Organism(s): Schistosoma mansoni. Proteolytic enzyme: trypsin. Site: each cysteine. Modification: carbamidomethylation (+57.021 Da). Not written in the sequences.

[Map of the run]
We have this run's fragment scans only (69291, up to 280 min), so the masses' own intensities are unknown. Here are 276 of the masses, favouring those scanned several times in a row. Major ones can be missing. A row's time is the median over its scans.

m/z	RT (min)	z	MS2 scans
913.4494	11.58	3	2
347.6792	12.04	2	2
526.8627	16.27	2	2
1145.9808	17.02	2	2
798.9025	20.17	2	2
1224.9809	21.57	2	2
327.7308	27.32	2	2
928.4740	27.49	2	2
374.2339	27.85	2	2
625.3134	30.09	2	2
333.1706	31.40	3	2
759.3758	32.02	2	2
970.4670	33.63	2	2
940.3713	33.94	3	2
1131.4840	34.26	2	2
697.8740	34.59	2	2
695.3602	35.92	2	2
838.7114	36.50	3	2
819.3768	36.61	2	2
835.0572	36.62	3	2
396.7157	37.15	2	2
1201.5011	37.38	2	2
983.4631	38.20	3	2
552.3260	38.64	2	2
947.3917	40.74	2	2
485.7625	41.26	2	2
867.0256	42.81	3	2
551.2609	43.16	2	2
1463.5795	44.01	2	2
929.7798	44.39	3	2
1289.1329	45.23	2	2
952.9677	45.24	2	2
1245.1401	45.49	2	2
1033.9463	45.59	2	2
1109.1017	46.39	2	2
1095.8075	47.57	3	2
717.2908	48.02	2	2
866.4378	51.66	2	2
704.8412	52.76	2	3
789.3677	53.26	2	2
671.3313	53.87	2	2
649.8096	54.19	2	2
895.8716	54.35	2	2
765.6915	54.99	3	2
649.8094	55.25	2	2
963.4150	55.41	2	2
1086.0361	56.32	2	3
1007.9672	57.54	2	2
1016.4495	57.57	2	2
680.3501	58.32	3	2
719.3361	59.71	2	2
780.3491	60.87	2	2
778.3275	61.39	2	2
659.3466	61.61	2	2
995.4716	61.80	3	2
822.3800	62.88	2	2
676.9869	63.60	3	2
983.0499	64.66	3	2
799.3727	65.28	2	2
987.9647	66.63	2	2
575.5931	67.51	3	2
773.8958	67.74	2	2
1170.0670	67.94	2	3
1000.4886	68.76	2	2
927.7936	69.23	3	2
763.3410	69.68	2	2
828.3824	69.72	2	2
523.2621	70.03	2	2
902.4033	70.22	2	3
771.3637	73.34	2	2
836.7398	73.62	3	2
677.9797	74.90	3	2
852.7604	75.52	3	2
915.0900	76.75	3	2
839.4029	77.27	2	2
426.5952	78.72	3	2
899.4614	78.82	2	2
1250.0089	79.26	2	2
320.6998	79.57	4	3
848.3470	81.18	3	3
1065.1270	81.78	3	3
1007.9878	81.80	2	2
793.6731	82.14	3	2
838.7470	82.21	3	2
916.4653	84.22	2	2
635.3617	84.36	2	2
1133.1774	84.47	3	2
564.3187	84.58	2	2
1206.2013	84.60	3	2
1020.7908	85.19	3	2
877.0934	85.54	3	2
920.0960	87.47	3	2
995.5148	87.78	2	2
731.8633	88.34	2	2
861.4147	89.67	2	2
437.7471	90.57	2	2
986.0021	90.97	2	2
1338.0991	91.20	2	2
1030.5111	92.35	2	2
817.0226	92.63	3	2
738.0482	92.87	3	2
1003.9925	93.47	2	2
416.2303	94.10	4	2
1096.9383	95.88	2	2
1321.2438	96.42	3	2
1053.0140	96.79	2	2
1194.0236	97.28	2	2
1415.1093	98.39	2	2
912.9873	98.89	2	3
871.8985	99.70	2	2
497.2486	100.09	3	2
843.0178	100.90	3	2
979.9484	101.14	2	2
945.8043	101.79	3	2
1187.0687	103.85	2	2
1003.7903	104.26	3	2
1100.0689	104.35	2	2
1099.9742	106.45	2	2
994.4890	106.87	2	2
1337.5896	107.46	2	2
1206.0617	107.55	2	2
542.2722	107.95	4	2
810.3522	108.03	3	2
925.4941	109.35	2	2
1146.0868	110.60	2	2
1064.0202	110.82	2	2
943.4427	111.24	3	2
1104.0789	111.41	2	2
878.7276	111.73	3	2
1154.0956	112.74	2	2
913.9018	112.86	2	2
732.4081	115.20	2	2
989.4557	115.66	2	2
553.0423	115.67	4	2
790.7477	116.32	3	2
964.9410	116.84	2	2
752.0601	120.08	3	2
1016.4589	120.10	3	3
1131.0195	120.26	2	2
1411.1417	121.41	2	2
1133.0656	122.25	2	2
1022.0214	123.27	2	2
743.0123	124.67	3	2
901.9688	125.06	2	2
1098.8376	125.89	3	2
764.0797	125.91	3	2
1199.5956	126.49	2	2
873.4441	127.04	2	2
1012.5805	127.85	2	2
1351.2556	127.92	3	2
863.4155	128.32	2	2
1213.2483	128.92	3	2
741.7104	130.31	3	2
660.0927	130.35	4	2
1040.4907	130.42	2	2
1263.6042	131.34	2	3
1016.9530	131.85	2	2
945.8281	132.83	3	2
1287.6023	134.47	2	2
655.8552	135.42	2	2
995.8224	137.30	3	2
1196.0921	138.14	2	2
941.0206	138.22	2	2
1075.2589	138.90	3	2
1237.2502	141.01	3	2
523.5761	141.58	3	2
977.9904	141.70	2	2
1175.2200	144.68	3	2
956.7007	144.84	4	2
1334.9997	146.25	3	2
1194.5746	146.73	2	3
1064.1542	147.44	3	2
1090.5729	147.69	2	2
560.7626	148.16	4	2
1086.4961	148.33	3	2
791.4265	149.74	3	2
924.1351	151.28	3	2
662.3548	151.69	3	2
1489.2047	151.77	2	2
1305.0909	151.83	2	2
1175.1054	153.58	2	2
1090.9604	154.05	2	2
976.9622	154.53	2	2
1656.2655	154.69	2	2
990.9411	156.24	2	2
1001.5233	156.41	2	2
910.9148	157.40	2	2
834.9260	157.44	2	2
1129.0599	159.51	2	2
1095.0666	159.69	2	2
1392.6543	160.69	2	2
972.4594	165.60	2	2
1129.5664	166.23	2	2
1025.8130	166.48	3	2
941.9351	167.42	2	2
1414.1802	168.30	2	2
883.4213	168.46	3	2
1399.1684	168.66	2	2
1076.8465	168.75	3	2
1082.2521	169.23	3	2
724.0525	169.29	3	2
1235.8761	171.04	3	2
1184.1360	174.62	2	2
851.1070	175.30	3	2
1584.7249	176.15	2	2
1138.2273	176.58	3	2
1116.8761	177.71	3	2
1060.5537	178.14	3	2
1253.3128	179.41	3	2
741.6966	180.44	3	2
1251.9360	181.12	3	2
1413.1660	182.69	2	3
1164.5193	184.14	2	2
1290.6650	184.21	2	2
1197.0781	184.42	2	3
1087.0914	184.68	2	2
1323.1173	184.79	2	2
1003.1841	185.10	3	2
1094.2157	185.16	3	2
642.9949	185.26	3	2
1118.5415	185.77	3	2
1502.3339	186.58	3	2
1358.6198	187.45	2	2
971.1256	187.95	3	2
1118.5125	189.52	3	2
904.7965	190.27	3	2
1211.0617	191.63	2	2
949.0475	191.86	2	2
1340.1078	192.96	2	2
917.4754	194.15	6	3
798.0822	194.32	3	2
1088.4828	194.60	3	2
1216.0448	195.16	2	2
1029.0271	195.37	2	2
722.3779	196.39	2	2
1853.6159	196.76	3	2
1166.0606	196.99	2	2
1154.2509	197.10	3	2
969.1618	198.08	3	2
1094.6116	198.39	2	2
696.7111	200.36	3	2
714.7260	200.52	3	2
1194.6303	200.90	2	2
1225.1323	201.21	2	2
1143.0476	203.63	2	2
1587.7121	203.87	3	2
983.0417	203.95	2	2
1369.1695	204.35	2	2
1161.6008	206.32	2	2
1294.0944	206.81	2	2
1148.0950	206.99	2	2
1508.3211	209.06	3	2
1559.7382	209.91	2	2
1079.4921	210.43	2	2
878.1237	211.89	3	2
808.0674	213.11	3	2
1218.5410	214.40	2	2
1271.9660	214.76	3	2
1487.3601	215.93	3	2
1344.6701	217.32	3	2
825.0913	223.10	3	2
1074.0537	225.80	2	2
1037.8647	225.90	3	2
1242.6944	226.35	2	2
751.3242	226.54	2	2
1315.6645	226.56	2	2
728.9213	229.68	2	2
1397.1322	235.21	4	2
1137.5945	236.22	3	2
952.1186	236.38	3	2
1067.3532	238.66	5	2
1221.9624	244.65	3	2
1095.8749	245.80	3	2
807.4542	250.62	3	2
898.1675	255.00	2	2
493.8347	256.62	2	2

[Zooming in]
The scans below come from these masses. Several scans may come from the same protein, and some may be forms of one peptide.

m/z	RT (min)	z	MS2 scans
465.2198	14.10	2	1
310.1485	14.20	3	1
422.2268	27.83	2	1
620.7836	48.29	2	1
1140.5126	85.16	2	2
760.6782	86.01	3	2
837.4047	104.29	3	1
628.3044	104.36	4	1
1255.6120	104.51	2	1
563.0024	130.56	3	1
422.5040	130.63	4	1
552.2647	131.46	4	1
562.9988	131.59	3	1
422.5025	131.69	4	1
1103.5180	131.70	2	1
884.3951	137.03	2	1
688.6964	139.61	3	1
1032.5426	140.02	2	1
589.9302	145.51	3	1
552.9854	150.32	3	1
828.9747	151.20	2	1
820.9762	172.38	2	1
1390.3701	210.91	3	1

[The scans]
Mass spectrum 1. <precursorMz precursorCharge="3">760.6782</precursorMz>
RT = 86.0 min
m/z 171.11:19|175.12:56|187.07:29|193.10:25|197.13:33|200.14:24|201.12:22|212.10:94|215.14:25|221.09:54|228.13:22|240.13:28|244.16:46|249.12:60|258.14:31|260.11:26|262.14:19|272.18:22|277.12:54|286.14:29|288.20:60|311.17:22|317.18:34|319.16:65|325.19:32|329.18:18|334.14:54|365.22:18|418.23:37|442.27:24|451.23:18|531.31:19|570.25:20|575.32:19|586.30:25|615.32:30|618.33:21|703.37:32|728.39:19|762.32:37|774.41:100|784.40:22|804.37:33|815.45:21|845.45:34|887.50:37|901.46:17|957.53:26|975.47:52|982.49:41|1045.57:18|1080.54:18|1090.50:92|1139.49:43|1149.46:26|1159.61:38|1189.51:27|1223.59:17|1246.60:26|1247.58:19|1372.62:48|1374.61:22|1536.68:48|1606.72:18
Fragment assignments: 262.14 is y2 | 319.16 is y3 | 418.23 is y4 | 531.31 is y5 | 845.45 is y8 | 982.49 is y9 | 1372.62 is y12 | 1606.72 is y14 | 221.09 is b2 | 193.10 is a2
Suggested sequence: YGEPNIAYTECHDQALVGDK (prob. 90%)

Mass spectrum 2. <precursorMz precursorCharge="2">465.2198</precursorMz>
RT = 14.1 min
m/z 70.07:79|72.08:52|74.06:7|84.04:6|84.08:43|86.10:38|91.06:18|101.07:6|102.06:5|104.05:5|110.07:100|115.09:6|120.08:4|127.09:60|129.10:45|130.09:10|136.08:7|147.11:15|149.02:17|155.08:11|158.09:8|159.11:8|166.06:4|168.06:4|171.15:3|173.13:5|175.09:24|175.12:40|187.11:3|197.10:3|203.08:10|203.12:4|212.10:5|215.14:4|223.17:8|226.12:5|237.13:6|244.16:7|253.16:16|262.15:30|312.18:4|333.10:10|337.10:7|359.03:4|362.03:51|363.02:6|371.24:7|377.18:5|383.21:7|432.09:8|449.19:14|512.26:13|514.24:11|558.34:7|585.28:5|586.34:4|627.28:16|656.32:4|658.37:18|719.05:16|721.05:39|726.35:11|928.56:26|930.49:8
Fragment assignments: 175.12 is y1 | 312.18 is y2 | 383.21 is y3 | 512.26 is y4 | 627.28 is y5 | 726.35 is y6 | 203.08 is b2 | 158.09 is y1-NH3 | 175.09 is a2 | 72.08 is imm. V | 84.04 is imm. E-H2O | 102.06 is imm. E | 104.05 is imm. M | 110.07 is imm. H
Suggested sequence: AMVDEAHR via the M+1 peak (prob. 90%)

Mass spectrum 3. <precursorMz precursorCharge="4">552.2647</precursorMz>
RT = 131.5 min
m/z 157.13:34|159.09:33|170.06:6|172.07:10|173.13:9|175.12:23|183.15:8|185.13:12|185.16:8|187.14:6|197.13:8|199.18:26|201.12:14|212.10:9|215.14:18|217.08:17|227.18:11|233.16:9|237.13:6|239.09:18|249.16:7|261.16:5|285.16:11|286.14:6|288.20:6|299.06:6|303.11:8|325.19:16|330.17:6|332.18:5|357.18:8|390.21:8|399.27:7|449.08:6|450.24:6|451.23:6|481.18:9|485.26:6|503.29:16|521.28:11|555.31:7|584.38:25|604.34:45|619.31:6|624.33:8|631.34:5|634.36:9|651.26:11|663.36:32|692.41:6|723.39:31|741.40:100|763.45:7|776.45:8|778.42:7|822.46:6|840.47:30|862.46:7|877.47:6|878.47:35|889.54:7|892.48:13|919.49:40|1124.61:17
Fragment assignments: 175.12 is y1 | 390.21 is y3 | 503.29 is y4 | 604.34 is y5 | 741.40 is y6 | 840.47 is y7 | 1124.61 is y10 | 651.26 is b5 | 723.39 is y6-H2O | 822.46 is y7-H2O | 285.16 is internal GNL | 303.11 is internal NMG | 159.09 is imm. W
Suggested sequence: YKDEDWNMGNLVHTLTNR (prob. 90%)

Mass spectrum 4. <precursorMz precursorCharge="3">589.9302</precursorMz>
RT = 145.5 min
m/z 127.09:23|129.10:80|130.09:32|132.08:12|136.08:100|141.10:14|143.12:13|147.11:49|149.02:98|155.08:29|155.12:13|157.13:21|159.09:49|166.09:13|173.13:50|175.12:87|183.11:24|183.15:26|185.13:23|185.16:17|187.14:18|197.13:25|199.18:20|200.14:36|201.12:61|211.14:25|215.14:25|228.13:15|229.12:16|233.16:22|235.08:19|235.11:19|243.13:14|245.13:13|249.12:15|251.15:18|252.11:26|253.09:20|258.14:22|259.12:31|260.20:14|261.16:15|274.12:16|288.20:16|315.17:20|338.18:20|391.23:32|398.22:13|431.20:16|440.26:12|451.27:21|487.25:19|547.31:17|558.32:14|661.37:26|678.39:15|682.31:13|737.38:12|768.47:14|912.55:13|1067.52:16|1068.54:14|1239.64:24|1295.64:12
Fragment assignments: 147.11 is y1 | 391.23 is y3 | 129.10 is y1-H2O | 130.09 is y1-NH3 | 159.09 is imm. W
Suggested sequence: GDFNDWQEFTHPFK (prob. 60%)

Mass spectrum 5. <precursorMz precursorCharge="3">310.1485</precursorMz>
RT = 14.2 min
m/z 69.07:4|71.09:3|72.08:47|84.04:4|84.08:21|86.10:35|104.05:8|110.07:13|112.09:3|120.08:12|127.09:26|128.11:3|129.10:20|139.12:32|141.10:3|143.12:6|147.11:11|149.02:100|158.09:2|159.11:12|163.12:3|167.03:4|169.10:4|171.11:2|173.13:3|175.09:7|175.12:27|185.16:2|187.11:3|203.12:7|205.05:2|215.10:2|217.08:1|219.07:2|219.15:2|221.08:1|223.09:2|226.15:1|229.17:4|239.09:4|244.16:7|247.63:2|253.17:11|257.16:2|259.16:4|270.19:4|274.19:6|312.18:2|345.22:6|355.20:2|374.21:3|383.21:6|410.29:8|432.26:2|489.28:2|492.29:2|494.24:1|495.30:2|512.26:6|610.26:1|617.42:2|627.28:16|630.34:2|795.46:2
Fragment assignments: 175.12 is y1 | 312.18 is y2 | 383.21 is y3 | 512.26 is y4 | 627.28 is y5 | 158.09 is y1-NH3 | 494.24 is y4-H2O | 247.63 is y4-H2O(2+) | 610.26 is y5-NH3 | 175.09 is a2 | 72.08 is imm. V | 84.04 is imm. E-H2O | 104.05 is imm. M | 110.07 is imm. H | 112.09 is imm. R-NH3
Suggested sequence: AMVDEAHR (prob. 99%)

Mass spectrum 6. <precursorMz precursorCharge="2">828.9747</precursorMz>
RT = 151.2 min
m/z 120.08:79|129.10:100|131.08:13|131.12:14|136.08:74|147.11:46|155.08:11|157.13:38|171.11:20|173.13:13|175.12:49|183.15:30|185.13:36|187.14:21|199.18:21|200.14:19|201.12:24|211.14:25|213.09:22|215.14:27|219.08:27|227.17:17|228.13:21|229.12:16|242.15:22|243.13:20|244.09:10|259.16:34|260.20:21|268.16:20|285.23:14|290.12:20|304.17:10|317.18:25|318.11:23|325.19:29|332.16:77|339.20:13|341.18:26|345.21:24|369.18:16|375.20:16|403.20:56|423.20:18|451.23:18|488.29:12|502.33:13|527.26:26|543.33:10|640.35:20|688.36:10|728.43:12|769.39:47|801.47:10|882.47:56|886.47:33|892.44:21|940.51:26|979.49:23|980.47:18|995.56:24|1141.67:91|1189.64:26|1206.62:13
Fragment assignments: 147.11 is y1 | 260.20 is y2 | 502.33 is y4 | 1141.67 is y9 | 185.13 is b2 | 332.16 is b3 | 403.20 is b4 | 129.10 is y1-H2O | 268.16 is b3-CH4SO | 339.20 is b4-CH4SO | 157.13 is a2 | 304.17 is a3 | 375.20 is a4 | 290.12 is internal AM(+15.99)A | 341.18 is internal PDK | 527.26 is internal PDKW | 769.39 is internal PDKWIE
Suggested sequence: LAM(+15.99)AIPDKWIELLK (prob. 99%)

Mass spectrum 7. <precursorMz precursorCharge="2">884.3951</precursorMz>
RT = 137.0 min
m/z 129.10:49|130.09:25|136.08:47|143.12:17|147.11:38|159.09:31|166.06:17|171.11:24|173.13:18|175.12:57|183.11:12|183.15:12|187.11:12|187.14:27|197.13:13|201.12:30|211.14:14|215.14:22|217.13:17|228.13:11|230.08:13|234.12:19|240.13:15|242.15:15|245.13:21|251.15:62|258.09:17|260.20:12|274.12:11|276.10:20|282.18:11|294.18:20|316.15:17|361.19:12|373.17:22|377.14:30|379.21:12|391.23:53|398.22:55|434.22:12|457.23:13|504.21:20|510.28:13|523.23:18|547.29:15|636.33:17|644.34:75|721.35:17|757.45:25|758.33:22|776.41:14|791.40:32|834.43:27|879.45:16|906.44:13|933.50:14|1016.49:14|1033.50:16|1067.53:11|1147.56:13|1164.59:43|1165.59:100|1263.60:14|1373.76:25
Fragment assignments: 147.11 is y1 | 294.18 is y2 | 391.23 is y3 | 776.41 is y6 | 1033.50 is y8 | 129.10 is y1-H2O | 130.09 is y1-NH3 | 510.28 is y4-H2O | 1016.49 is y8-NH3 | 159.09 is imm. W
Suggested sequence: GDFNDWQEFTHPFK (prob. 90%)
Likely interfering peptide: MGSLDVPSTGSVNDFLK (2+), giving 260.20 is y2 | 276.10 is b3 | 504.21 is b5 | 636.33 is y5 | 879.45 is y8 | 1067.53 is y10 | 1164.59 is y11

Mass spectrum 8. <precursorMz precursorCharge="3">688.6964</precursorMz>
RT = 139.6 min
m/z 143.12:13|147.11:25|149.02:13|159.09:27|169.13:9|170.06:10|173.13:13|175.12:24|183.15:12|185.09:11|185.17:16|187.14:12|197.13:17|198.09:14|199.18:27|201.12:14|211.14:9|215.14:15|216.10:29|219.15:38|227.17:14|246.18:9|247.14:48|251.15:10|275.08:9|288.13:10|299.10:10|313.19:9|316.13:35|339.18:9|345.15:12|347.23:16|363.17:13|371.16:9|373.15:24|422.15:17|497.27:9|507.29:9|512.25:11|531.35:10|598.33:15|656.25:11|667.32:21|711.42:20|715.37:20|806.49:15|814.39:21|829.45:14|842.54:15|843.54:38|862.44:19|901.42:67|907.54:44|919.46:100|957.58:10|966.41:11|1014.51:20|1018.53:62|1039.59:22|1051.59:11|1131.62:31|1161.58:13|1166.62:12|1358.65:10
Fragment assignments: 147.11 is y1 | 347.23 is y3 | 598.33 is y5 | 711.42 is y6 | 907.54 is y8 | 1051.59 is y10 | 1166.62 is y11 | 316.13 is b2 | 512.25 is b4-H2O | 288.13 is a2 | 159.09 is imm. W
Suggested sequence: WELTIPSAN(+0.98)GSPVINHLSK (prob. 90%)

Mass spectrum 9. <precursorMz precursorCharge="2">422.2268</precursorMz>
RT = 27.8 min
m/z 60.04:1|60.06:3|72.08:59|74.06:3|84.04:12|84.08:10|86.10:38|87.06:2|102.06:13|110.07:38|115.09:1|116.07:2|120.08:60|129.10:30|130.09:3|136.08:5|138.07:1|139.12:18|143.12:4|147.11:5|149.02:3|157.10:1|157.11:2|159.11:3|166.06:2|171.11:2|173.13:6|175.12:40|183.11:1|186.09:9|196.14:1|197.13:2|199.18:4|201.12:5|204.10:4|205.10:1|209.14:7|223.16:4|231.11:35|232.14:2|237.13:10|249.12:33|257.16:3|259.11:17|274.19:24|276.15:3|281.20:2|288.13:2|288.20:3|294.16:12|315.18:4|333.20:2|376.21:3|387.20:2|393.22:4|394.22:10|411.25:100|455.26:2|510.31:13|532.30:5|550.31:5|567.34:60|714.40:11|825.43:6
Fragment assignments: 175.12 is y1 | 274.19 is y2 | 411.25 is y3 | 510.31 is y4 | 567.34 is y5 | 714.40 is y6 | 157.11 is y1-H2O | 257.16 is y2-NH3 | 394.22 is y3-NH3 | 550.31 is y5-NH3 | 259.11 is b2-H2O | 102.06 is a1 | 249.12 is a2 | 129.10 is internal GV-CO | 157.10 is internal GV | 205.10 is internal FG | 209.14 is internal VH-CO | 237.13 is internal VH | 294.16 is internal GVH | 393.22 is internal GVHV | 72.08 is imm. V | 84.04 is imm. E-H2O | 110.07 is imm. H | 120.08 is imm. F
Suggested sequence: EFGVHVR (prob. 99%)

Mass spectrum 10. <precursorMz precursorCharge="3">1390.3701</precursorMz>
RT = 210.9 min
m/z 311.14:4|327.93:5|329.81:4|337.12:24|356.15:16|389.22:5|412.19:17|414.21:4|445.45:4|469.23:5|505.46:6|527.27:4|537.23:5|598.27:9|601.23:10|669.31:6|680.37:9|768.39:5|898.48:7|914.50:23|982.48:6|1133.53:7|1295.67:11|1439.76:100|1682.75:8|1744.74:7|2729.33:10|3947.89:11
Fragment assignments: 914.50 is y7 | 1439.76 is y11 | 337.12 is b2 | 601.23 is b4 | 537.23 is b4-CH4SO | 311.14 is internal FY | 356.15 is internal PEE | 412.19 is internal FYT | 469.23 is internal PEEI | 598.27 is internal PEEIE
Suggested sequence: (+42.01)-M(+15.99)FYTPEEIEAVNVPNIQNLLQLDPWLEPYKHEIK (prob. 60%)

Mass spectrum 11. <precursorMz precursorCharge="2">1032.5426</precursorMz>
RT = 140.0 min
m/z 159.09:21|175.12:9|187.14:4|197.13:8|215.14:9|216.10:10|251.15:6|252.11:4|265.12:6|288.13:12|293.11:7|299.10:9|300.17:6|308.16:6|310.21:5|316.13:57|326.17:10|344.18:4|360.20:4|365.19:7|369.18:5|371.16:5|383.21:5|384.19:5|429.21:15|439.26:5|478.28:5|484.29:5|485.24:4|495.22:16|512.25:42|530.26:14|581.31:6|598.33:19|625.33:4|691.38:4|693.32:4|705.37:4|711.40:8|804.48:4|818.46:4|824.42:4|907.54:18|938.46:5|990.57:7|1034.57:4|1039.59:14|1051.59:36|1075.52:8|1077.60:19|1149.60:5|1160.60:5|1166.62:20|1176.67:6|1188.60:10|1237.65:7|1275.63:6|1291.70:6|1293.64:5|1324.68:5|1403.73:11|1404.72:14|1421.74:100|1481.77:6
Same neutral mass as scan 8, in a different charge state and at about the same time. The peaks in common include scan 8's b2, y5, y8, y10 and y11.
Fragment assignments: 484.29 is y4 | 598.33 is y5 | 907.54 is y8 | 1051.59 is y10 | 1166.62 is y11 | 1237.65 is y12 | 1324.68 is y13 | 1421.74 is y14 | 316.13 is b2 | 429.21 is b3 | 530.26 is b4 | 1034.57 is y10-NH3 | 1149.60 is y11-NH3 | 1403.73 is y14-H2O | 1404.72 is y14-NH3 | 512.25 is b4-H2O | 625.33 is b5-H2O | 288.13 is a2 | 187.14 is internal LT-CO | 197.13 is internal PV | 215.14 is internal LT | 251.15 is internal HL | 252.11 is internal NH | 310.21 is internal PVI | 326.17 is internal ELT-H2O | 344.18 is internal ELT | 365.19 is internal INH | 371.16 is internal PSAN(+0.98) | 478.28 is internal INHL | 159.09 is imm. W
Suggested sequence: WELTIPSAN(+0.98)GSPVINHLSK (prob. 99%)

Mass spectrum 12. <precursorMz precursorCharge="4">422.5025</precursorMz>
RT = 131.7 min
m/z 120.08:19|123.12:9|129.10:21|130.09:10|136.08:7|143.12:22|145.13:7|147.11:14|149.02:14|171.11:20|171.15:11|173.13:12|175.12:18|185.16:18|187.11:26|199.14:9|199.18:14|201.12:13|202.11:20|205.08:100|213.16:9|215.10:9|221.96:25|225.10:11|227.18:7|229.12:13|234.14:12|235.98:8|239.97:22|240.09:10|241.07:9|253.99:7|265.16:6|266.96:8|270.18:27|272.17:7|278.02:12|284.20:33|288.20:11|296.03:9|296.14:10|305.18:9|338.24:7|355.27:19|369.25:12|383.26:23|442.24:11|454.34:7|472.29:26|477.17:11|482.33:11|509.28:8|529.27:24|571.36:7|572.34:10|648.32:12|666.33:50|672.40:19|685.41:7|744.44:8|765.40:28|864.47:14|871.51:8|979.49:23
Fragment assignments: 147.11 is y1 | 234.14 is y2 | 305.18 is y3 | 442.24 is y4 | 529.27 is y5 | 666.33 is y6 | 765.40 is y7 | 864.47 is y8 | 979.49 is y9 | 171.11 is b2 | 284.20 is b3 | 383.26 is b4 | 482.33 is b5 | 129.10 is y1-H2O | 130.09 is y1-NH3 | 648.32 is y6-H2O | 143.12 is a2 | 355.27 is a4 | 454.34 is a5 | 270.18 is internal GIV | 296.14 is internal SHA | 369.25 is internal GIVV
Suggested sequence: LGIVVLLDVVHSHASK (prob. 99%)

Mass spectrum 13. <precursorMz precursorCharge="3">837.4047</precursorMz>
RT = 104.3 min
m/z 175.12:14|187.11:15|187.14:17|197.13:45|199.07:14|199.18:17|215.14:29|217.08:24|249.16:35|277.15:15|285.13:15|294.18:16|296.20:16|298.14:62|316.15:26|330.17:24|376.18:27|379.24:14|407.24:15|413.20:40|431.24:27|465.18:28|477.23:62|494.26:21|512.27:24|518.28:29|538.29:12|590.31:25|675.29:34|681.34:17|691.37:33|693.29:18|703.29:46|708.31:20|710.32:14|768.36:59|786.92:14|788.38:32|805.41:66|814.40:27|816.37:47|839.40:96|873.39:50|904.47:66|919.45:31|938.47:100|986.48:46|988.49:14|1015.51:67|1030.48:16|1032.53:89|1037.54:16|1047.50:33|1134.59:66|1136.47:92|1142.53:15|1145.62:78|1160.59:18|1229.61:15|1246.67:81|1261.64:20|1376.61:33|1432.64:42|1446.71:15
Fragment assignments: 294.18 is y2 | 431.24 is y3 | 518.28 is y4 | 681.34 is y5 | 768.36 is y6 | 839.40 is y7 | 938.47 is y8 | 1037.54 is y9 | 1134.59 is y10 | 904.47 is y17(2+) | 277.15 is b2 | 703.29 is b5 | 816.37 is b6 | 873.39 is b7 | 986.48 is b8 | 1376.61 is b12 | 1142.53 is b10-H2O | 249.16 is a2 | 675.29 is a5 | 788.38 is a6 | 296.20 is internal PVV | 413.20 is internal SEPV
Suggested sequence: IYECHIGISSSEPVVASYSHFK (prob. 99%)
Likely interfering peptide: VSELTIQVNTLTNDK (2+), giving 187.11 is b2 | 316.15 is b3 | 376.18 is y3 | 477.23 is y4 | 590.31 is y5 | 691.37 is y6 | 805.41 is y7 | 1032.53 is y9 | 1145.62 is y10 | 1246.67 is y11

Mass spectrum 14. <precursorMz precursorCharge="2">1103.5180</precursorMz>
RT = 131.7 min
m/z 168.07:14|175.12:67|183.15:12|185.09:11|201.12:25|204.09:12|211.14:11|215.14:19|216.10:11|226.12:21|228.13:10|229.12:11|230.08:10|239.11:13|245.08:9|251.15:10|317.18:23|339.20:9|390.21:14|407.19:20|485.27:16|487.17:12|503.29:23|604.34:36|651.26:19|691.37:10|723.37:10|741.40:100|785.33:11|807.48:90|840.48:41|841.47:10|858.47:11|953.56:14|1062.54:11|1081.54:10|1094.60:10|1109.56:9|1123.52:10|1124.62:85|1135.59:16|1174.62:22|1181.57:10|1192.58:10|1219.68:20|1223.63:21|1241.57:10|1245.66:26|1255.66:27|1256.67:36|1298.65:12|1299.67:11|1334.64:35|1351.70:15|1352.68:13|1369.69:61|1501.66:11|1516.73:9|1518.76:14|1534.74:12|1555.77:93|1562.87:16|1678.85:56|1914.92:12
Same neutral mass as scan 3, at another charge and at about the same time. The peaks in common include scan 3's b5, y1, y3, y4, y5, y6, y7 and y10.
Fragment assignments: 175.12 is y1 | 390.21 is y3 | 503.29 is y4 | 604.34 is y5 | 741.40 is y6 | 840.48 is y7 | 953.56 is y8 | 1124.62 is y10 | 1255.66 is y11 | 1369.69 is y12 | 1555.77 is y13 | 407.19 is b3 | 651.26 is b5 | 1351.70 is y12-H2O | 1352.68 is y12-NH3 | 215.14 is internal TL | 216.10 is internal TN | 228.13 is internal NL | 239.11 is internal HT | 245.08 is internal DE | 1256.67 is y11 iso1
Suggested sequence: YKDEDWNMGNLVHTLTNR (prob. 99%)

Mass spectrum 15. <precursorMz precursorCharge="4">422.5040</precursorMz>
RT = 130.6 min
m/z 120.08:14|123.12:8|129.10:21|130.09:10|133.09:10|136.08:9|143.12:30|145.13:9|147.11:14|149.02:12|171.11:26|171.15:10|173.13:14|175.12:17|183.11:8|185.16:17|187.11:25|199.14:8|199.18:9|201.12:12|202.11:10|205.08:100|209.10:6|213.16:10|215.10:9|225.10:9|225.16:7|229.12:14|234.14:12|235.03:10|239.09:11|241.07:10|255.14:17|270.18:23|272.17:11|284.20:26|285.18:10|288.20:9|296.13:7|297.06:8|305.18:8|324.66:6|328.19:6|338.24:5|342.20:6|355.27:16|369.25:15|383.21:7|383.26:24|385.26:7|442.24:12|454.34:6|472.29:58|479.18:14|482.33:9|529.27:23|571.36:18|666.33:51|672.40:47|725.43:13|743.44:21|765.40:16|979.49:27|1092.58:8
The same precursor as scan 12. Recurring here: scan 12's y1, y2, y3, y4, y5, y6, y7 and y9.
Fragment assignments: 147.11 is y1 | 234.14 is y2 | 305.18 is y3 | 442.24 is y4 | 529.27 is y5 | 666.33 is y6 | 765.40 is y7 | 383.21 is y7(2+) | 979.49 is y9 | 1092.58 is y10 | 171.11 is b2 | 284.20 is b3 | 383.26 is b4 | 482.33 is b5 | 129.10 is y1-H2O | 130.09 is y1-NH3 | 324.66 is y6-H2O(2+) | 143.12 is a2 | 355.27 is a4 | 454.34 is a5 | 270.18 is internal GIV | 296.13 is internal SHA | 328.19 is internal LDV | 342.20 is internal LLD | 369.25 is internal GIVV
Suggested sequence: LGIVVLLDVVHSHASK (prob. 99%)

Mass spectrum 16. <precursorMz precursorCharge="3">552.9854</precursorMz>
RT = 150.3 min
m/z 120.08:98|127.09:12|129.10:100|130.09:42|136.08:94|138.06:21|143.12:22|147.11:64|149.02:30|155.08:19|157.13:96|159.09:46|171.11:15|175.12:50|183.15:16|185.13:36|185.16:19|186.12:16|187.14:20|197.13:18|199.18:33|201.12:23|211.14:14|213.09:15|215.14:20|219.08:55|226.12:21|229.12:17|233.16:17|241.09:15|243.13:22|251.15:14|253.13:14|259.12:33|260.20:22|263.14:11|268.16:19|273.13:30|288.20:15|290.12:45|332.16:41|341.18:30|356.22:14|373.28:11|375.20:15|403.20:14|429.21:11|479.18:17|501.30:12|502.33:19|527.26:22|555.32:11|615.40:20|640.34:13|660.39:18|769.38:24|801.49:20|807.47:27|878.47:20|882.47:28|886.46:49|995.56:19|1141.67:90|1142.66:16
The same neutral mass as scan 6, at another charge. Shared peaks include scan 6's b2, b3, b4, y1, y2, y4 and y9.
Fragment assignments: 147.11 is y1 | 260.20 is y2 | 373.28 is y3 | 187.14 is y3(2+) | 502.33 is y4 | 615.40 is y5 | 801.49 is y6 | 1141.67 is y9 | 185.13 is b2 | 332.16 is b3 | 403.20 is b4 | 129.10 is y1-H2O | 130.09 is y1-NH3 | 268.16 is b3-CH4SO | 157.13 is a2 | 375.20 is a4 | 290.12 is internal AM(+15.99)A | 341.18 is internal PDK | 356.22 is internal IEL | 429.21 is internal WIE | 527.26 is internal PDKW | 769.38 is internal PDKWIE | 159.09 is imm. W
Suggested sequence: LAM(+15.99)AIPDKWIELLK (prob. 99%)

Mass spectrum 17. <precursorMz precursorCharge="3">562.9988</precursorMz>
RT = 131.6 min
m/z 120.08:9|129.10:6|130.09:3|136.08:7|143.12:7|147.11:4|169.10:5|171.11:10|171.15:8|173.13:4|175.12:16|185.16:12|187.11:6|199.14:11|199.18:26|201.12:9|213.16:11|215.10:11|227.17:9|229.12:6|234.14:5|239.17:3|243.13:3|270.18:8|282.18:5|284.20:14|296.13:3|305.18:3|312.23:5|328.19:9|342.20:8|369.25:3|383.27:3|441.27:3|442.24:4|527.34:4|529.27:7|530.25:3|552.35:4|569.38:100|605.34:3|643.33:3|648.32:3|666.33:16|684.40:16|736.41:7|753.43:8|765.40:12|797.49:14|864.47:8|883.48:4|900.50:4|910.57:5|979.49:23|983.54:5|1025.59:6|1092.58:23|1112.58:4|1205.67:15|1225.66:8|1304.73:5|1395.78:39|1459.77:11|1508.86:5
The same neutral mass as scan 12, at another charge and at about the same time. Recurring here: scan 12's y2, y3, y4, y5, y6, y7, y8 and y9.
Fragment assignments: 147.11 is y1 | 234.14 is y2 | 305.18 is y3 | 442.24 is y4 | 529.27 is y5 | 666.33 is y6 | 765.40 is y7 | 864.47 is y8 | 979.49 is y9 | 1092.58 is y10 | 1205.67 is y11 | 1304.73 is y12 | 171.11 is b2 | 284.20 is b3 | 383.27 is b4 | 129.10 is y1-H2O | 130.09 is y1-NH3 | 648.32 is y6-H2O | 143.12 is a2 | 270.18 is internal GIV | 296.13 is internal SHA | 312.23 is internal IVV | 342.20 is internal LLD | 369.25 is internal GIVV
Suggested sequence: LGIVVLLDVVHSHASK (prob. 99%)
Likely interfering peptide: VDILDPALLR (2+), giving 175.12 is y1 | 215.10 is b2 | 328.19 is b3 | 441.27 is b4 | 569.38 is y5 | 684.40 is y6 | 797.49 is y7 | 910.57 is y8 | 1025.59 is y9

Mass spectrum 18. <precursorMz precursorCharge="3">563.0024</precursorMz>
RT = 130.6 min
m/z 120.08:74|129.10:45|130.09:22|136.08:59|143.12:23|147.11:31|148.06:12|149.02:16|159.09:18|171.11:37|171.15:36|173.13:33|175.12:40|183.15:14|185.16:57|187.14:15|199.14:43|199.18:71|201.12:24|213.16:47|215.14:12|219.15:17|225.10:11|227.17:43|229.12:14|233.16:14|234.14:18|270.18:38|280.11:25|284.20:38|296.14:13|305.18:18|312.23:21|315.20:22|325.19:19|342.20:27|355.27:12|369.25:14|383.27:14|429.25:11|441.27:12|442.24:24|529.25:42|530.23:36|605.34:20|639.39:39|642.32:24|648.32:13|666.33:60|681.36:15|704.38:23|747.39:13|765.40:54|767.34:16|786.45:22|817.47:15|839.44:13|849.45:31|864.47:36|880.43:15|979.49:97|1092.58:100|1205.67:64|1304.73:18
Same neutral mass as scan 15, in a different charge state and at about the same time. The peaks in common include scan 15's y1, y2, y3, y4, y6, y7, y9 and y10.
Fragment assignments: 147.11 is y1 | 234.14 is y2 | 305.18 is y3 | 442.24 is y4 | 666.33 is y6 | 765.40 is y7 | 864.47 is y8 | 979.49 is y9 | 1092.58 is y10 | 1205.67 is y11 | 1304.73 is y12 | 171.11 is b2 | 284.20 is b3 | 383.27 is b4 | 129.10 is y1-H2O | 130.09 is y1-NH3 | 648.32 is y6-H2O | 747.39 is y7-H2O | 143.12 is a2 | 355.27 is a4 | 270.18 is internal GIV | 296.14 is internal SHA | 312.23 is internal IVV | 342.20 is internal LLD | 369.25 is internal GIVV | 441.27 is internal VLLD
Suggested sequence: LGIVVLLDVVHSHASK (prob. 99%)

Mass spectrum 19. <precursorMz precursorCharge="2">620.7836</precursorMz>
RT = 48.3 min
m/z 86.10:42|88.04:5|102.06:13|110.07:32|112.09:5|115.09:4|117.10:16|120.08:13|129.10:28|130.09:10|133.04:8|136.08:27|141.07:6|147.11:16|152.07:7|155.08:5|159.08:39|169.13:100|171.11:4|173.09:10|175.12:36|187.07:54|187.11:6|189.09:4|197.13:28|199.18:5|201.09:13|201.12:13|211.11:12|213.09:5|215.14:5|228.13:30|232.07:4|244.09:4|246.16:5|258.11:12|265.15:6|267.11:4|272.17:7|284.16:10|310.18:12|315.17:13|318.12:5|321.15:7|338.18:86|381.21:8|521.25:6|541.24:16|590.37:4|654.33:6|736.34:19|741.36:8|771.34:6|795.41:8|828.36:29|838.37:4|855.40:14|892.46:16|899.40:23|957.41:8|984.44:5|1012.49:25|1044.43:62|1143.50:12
Fragment assignments: 175.12 is y1 | 338.18 is y2 | 771.34 is y7 | 828.36 is y8 | 957.41 is y9 | 1044.43 is y10 | 1143.50 is y11 | 197.13 is b2 | 284.16 is b3 | 321.15 is y2-NH3 | 169.13 is a2 | 159.08 is internal EG-CO | 187.07 is internal EG | 187.11 is internal VS | 244.09 is internal EGG | 88.04 is imm. D | 102.06 is imm. E | 112.09 is imm. R-NH3 | 120.08 is imm. F | 136.08 is imm. Y
Suggested sequence: PVSEGGGGFDYR (prob. 99%)

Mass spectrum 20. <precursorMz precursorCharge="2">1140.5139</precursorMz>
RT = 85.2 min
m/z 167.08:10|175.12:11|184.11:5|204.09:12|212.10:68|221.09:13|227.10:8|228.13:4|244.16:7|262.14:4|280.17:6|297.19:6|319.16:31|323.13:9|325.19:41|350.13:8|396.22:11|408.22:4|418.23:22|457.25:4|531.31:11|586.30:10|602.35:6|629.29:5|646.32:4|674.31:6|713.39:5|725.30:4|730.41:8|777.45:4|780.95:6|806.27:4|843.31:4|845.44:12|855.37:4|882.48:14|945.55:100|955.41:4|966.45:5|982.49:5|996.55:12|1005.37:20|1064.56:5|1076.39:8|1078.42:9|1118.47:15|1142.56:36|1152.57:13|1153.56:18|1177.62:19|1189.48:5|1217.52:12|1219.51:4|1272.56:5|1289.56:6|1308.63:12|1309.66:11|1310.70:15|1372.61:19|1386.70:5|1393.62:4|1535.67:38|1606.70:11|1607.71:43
The same neutral mass as scan 1, at another charge. The peaks in common include scan 1's y2, y3, y4, y5, y8, y9, y12 and y14.
Fragment assignments: 262.14 is y2 | 319.16 is y3 | 418.23 is y4 | 531.31 is y5 | 602.35 is y6 | 730.41 is y7 | 845.44 is y8 | 982.49 is y9 | 1372.61 is y12 | 1535.67 is y13 | 1606.70 is y14 | 221.09 is b2 | 350.13 is b3 | 674.31 is b6 | 713.39 is y7-NH3 | 646.32 is a6 | 325.19 is internal PNI | 396.22 is internal PNIA
Suggested sequence: YGEPNIAYTECHDQALVGDK (prob. 99%)

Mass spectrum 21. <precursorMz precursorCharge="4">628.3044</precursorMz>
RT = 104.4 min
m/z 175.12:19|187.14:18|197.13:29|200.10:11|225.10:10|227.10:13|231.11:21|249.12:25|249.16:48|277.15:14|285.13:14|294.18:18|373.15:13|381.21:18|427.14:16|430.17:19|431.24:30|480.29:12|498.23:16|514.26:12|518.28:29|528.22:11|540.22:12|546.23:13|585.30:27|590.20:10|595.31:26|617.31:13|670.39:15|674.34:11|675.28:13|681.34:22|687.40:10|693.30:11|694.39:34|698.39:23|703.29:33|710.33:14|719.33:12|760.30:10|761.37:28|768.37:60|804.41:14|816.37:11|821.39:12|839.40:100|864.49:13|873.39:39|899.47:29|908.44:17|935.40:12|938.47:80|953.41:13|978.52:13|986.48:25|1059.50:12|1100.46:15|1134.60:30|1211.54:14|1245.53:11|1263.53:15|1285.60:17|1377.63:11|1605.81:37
The same neutral mass as scan 13, in a different charge state and at about the same time. The peaks in common include scan 13's y2, y3, y4, y5, y6, y7, y8 and y10.
Fragment assignments: 294.18 is y2 | 431.24 is y3 | 518.28 is y4 | 681.34 is y5 | 768.37 is y6 | 839.40 is y7 | 938.47 is y8 | 1134.60 is y10 | 277.15 is b2 | 703.29 is b5 | 816.37 is b6 | 873.39 is b7 | 986.48 is b8 | 821.39 is y7-H2O | 249.16 is a2 | 197.13 is internal PV | 225.10 is internal SH | 227.10 is internal EP | 427.14 is internal ECH | 540.22 is internal ECHI
Suggested sequence: IYECHIGISSSEPVVASYSHFK (prob. 99%)
Likely interfering peptide: EFNGLVDVYAK (2+), giving 381.21 is y3 | 595.31 is y5 | 864.49 is y8 | 978.52 is y9

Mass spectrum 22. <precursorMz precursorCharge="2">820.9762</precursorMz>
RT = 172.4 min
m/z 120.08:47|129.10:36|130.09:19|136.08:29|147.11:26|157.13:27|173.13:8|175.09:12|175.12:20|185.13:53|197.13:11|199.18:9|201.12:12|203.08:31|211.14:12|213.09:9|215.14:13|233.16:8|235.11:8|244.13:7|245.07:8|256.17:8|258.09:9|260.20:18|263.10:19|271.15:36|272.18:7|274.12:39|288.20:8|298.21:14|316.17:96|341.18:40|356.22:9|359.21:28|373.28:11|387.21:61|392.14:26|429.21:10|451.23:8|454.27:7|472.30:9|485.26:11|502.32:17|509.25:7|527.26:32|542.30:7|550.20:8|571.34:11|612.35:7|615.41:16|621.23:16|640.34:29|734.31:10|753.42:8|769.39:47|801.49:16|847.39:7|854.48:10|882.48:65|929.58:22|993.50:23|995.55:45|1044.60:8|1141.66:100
Against scan 16, this peptide measures about 16.00 Da lighter. Shared peaks include that scan's b2, y1, y2, y3, y4, y5, y6 and y9. Moved by the same mass: scan 16's b3 to 316.17, b4 to 387.21.
Fragment assignments: 147.11 is y1 | 260.20 is y2 | 373.28 is y3 | 502.32 is y4 | 615.41 is y5 | 801.49 is y6 | 929.58 is y7 | 1044.60 is y8 | 1141.66 is y9 | 185.13 is b2 | 316.17 is b3 | 387.21 is b4 | 129.10 is y1-H2O | 130.09 is y1-NH3 | 157.13 is a2 | 359.21 is a4 | 274.12 is internal AMA | 341.18 is internal PDK | 356.22 is internal IEL | 429.21 is internal WIE | 454.27 is internal IPDK | 527.26 is internal PDKW | 542.30 is internal WIEL | 640.34 is internal PDKWI | 769.39 is internal PDKWIE
Suggested sequence: LAMAIPDKWIELLK (prob. 99%)

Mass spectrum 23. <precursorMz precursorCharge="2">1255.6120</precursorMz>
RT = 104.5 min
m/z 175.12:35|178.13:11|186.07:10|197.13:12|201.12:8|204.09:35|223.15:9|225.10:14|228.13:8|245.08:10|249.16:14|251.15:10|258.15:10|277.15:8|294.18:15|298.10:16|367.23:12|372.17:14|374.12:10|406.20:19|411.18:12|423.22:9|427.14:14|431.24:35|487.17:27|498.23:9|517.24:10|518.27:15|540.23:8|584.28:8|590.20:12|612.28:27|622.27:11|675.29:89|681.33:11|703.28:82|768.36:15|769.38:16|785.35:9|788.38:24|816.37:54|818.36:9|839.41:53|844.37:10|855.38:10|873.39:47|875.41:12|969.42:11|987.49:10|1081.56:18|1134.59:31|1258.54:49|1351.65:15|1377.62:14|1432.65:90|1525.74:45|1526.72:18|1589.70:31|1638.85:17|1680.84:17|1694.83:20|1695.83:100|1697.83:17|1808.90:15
Same neutral mass as scan 13, at another charge and at about the same time. The peaks in common include that scan's b6, b7, y2, y3, y4, y5, y6 and y10.
Fragment assignments: 294.18 is y2 | 431.24 is y3 | 518.27 is y4 | 681.33 is y5 | 768.36 is y6 | 1134.59 is y10 | 1694.83 is y16 | 277.15 is b2 | 406.20 is b3 | 703.28 is b5 | 816.37 is b6 | 873.39 is b7 | 855.38 is b7-H2O | 249.16 is a2 | 675.29 is a5 | 788.38 is a6 | 258.15 is internal GIS | 367.23 is internal PVVA | 372.17 is internal SHF | 411.18 is internal CHI | 427.14 is internal ECH | 590.20 is internal YECH
Suggested sequence: IYECHIGISSSEPVVASYSHFK (prob. 90%)

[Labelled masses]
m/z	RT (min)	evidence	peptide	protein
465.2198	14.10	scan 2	AMVDEAHR via the M+1 peak	1,4-alpha-glucan branching enzyme (A0A3Q0KJC9)
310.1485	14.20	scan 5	AMVDEAHR	1,4-alpha-glucan branching enzyme (A0A3Q0KJC9)
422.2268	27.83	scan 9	EFGVHVR	1,4-alpha-glucan branching enzyme (A0A3Q0KJC9)
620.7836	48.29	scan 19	PVSEGGGGFDYR	1,4-alpha-glucan branching enzyme (A0A3Q0KJC9)
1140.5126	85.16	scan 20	YGEPNIAYTECHDQALVGDK	1,4-alpha-glucan branching enzyme (A0A3Q0KJC9)
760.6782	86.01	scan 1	YGEPNIAYTECHDQALVGDK	1,4-alpha-glucan branching enzyme (A0A3Q0KJC9)
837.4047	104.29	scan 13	IYECHIGISSSEPVVASYSHFK	1,4-alpha-glucan branching enzyme (A0A3Q0KJC9)
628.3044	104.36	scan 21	IYECHIGISSSEPVVASYSHFK	1,4-alpha-glucan branching enzyme (A0A3Q0KJC9)
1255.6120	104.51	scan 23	IYECHIGISSSEPVVASYSHFK	1,4-alpha-glucan branching enzyme (A0A3Q0KJC9)
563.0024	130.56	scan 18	LGIVVLLDVVHSHASK	1,4-alpha-glucan branching enzyme (A0A3Q0KJC9)
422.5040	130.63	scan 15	LGIVVLLDVVHSHASK	1,4-alpha-glucan branching enzyme (A0A3Q0KJC9)
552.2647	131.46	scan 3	YKDEDWNMGNLVHTLTNR	1,4-alpha-glucan branching enzyme (A0A3Q0KJC9)
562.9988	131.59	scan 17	LGIVVLLDVVHSHASK	1,4-alpha-glucan branching enzyme (A0A3Q0KJC9)
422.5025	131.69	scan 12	LGIVVLLDVVHSHASK	1,4-alpha-glucan branching enzyme (A0A3Q0KJC9)
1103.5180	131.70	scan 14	YKDEDWNMGNLVHTLTNR	1,4-alpha-glucan branching enzyme (A0A3Q0KJC9)
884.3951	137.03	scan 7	GDFNDWQEFTHPFK	1,4-alpha-glucan branching enzyme (A0A3Q0KJC9)
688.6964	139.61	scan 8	WELTIPSAN(+0.98)GSPVINHLSK	1,4-alpha-glucan branching enzyme (A0A3Q0KJC9)
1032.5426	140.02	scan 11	WELTIPSAN(+0.98)GSPVINHLSK	1,4-alpha-glucan branching enzyme (A0A3Q0KJC9)
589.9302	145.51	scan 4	GDFNDWQEFTHPFK (uncertain)	1,4-alpha-glucan branching enzyme (A0A3Q0KJC9), if the peptide is right
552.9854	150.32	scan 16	LAM(+15.99)AIPDKWIELLK	1,4-alpha-glucan branching enzyme (A0A3Q0KJC9)
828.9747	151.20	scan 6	LAM(+15.99)AIPDKWIELLK	1,4-alpha-glucan branching enzyme (A0A3Q0KJC9)
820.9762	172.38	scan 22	LAMAIPDKWIELLK	1,4-alpha-glucan branching enzyme (A0A3Q0KJC9)
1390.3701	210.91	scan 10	(+42.01)-M(+15.99)FYTPEEIEAVNVPNIQNLLQLDPWLEPYKHEIK (uncertain)	1,4-alpha-glucan branching enzyme (A0A3Q0KJC9), if the peptide is right

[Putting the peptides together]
- Scans 1, 2, 3, 5, 6, 7, 8, 9, 11, 12, 13, 14, 15, 16, 17, 18, 19, 20, 21, 22 and 23: 10 peptides of 1,4-alpha-glucan branching enzyme (A0A3Q0KJC9). These scans cover residues 62-68, 89-102, 109-127, 185-206, 257-280, 409-434, 436-453 and 455-474 of its 684 residues. Scans 4 and 10 may belong here too.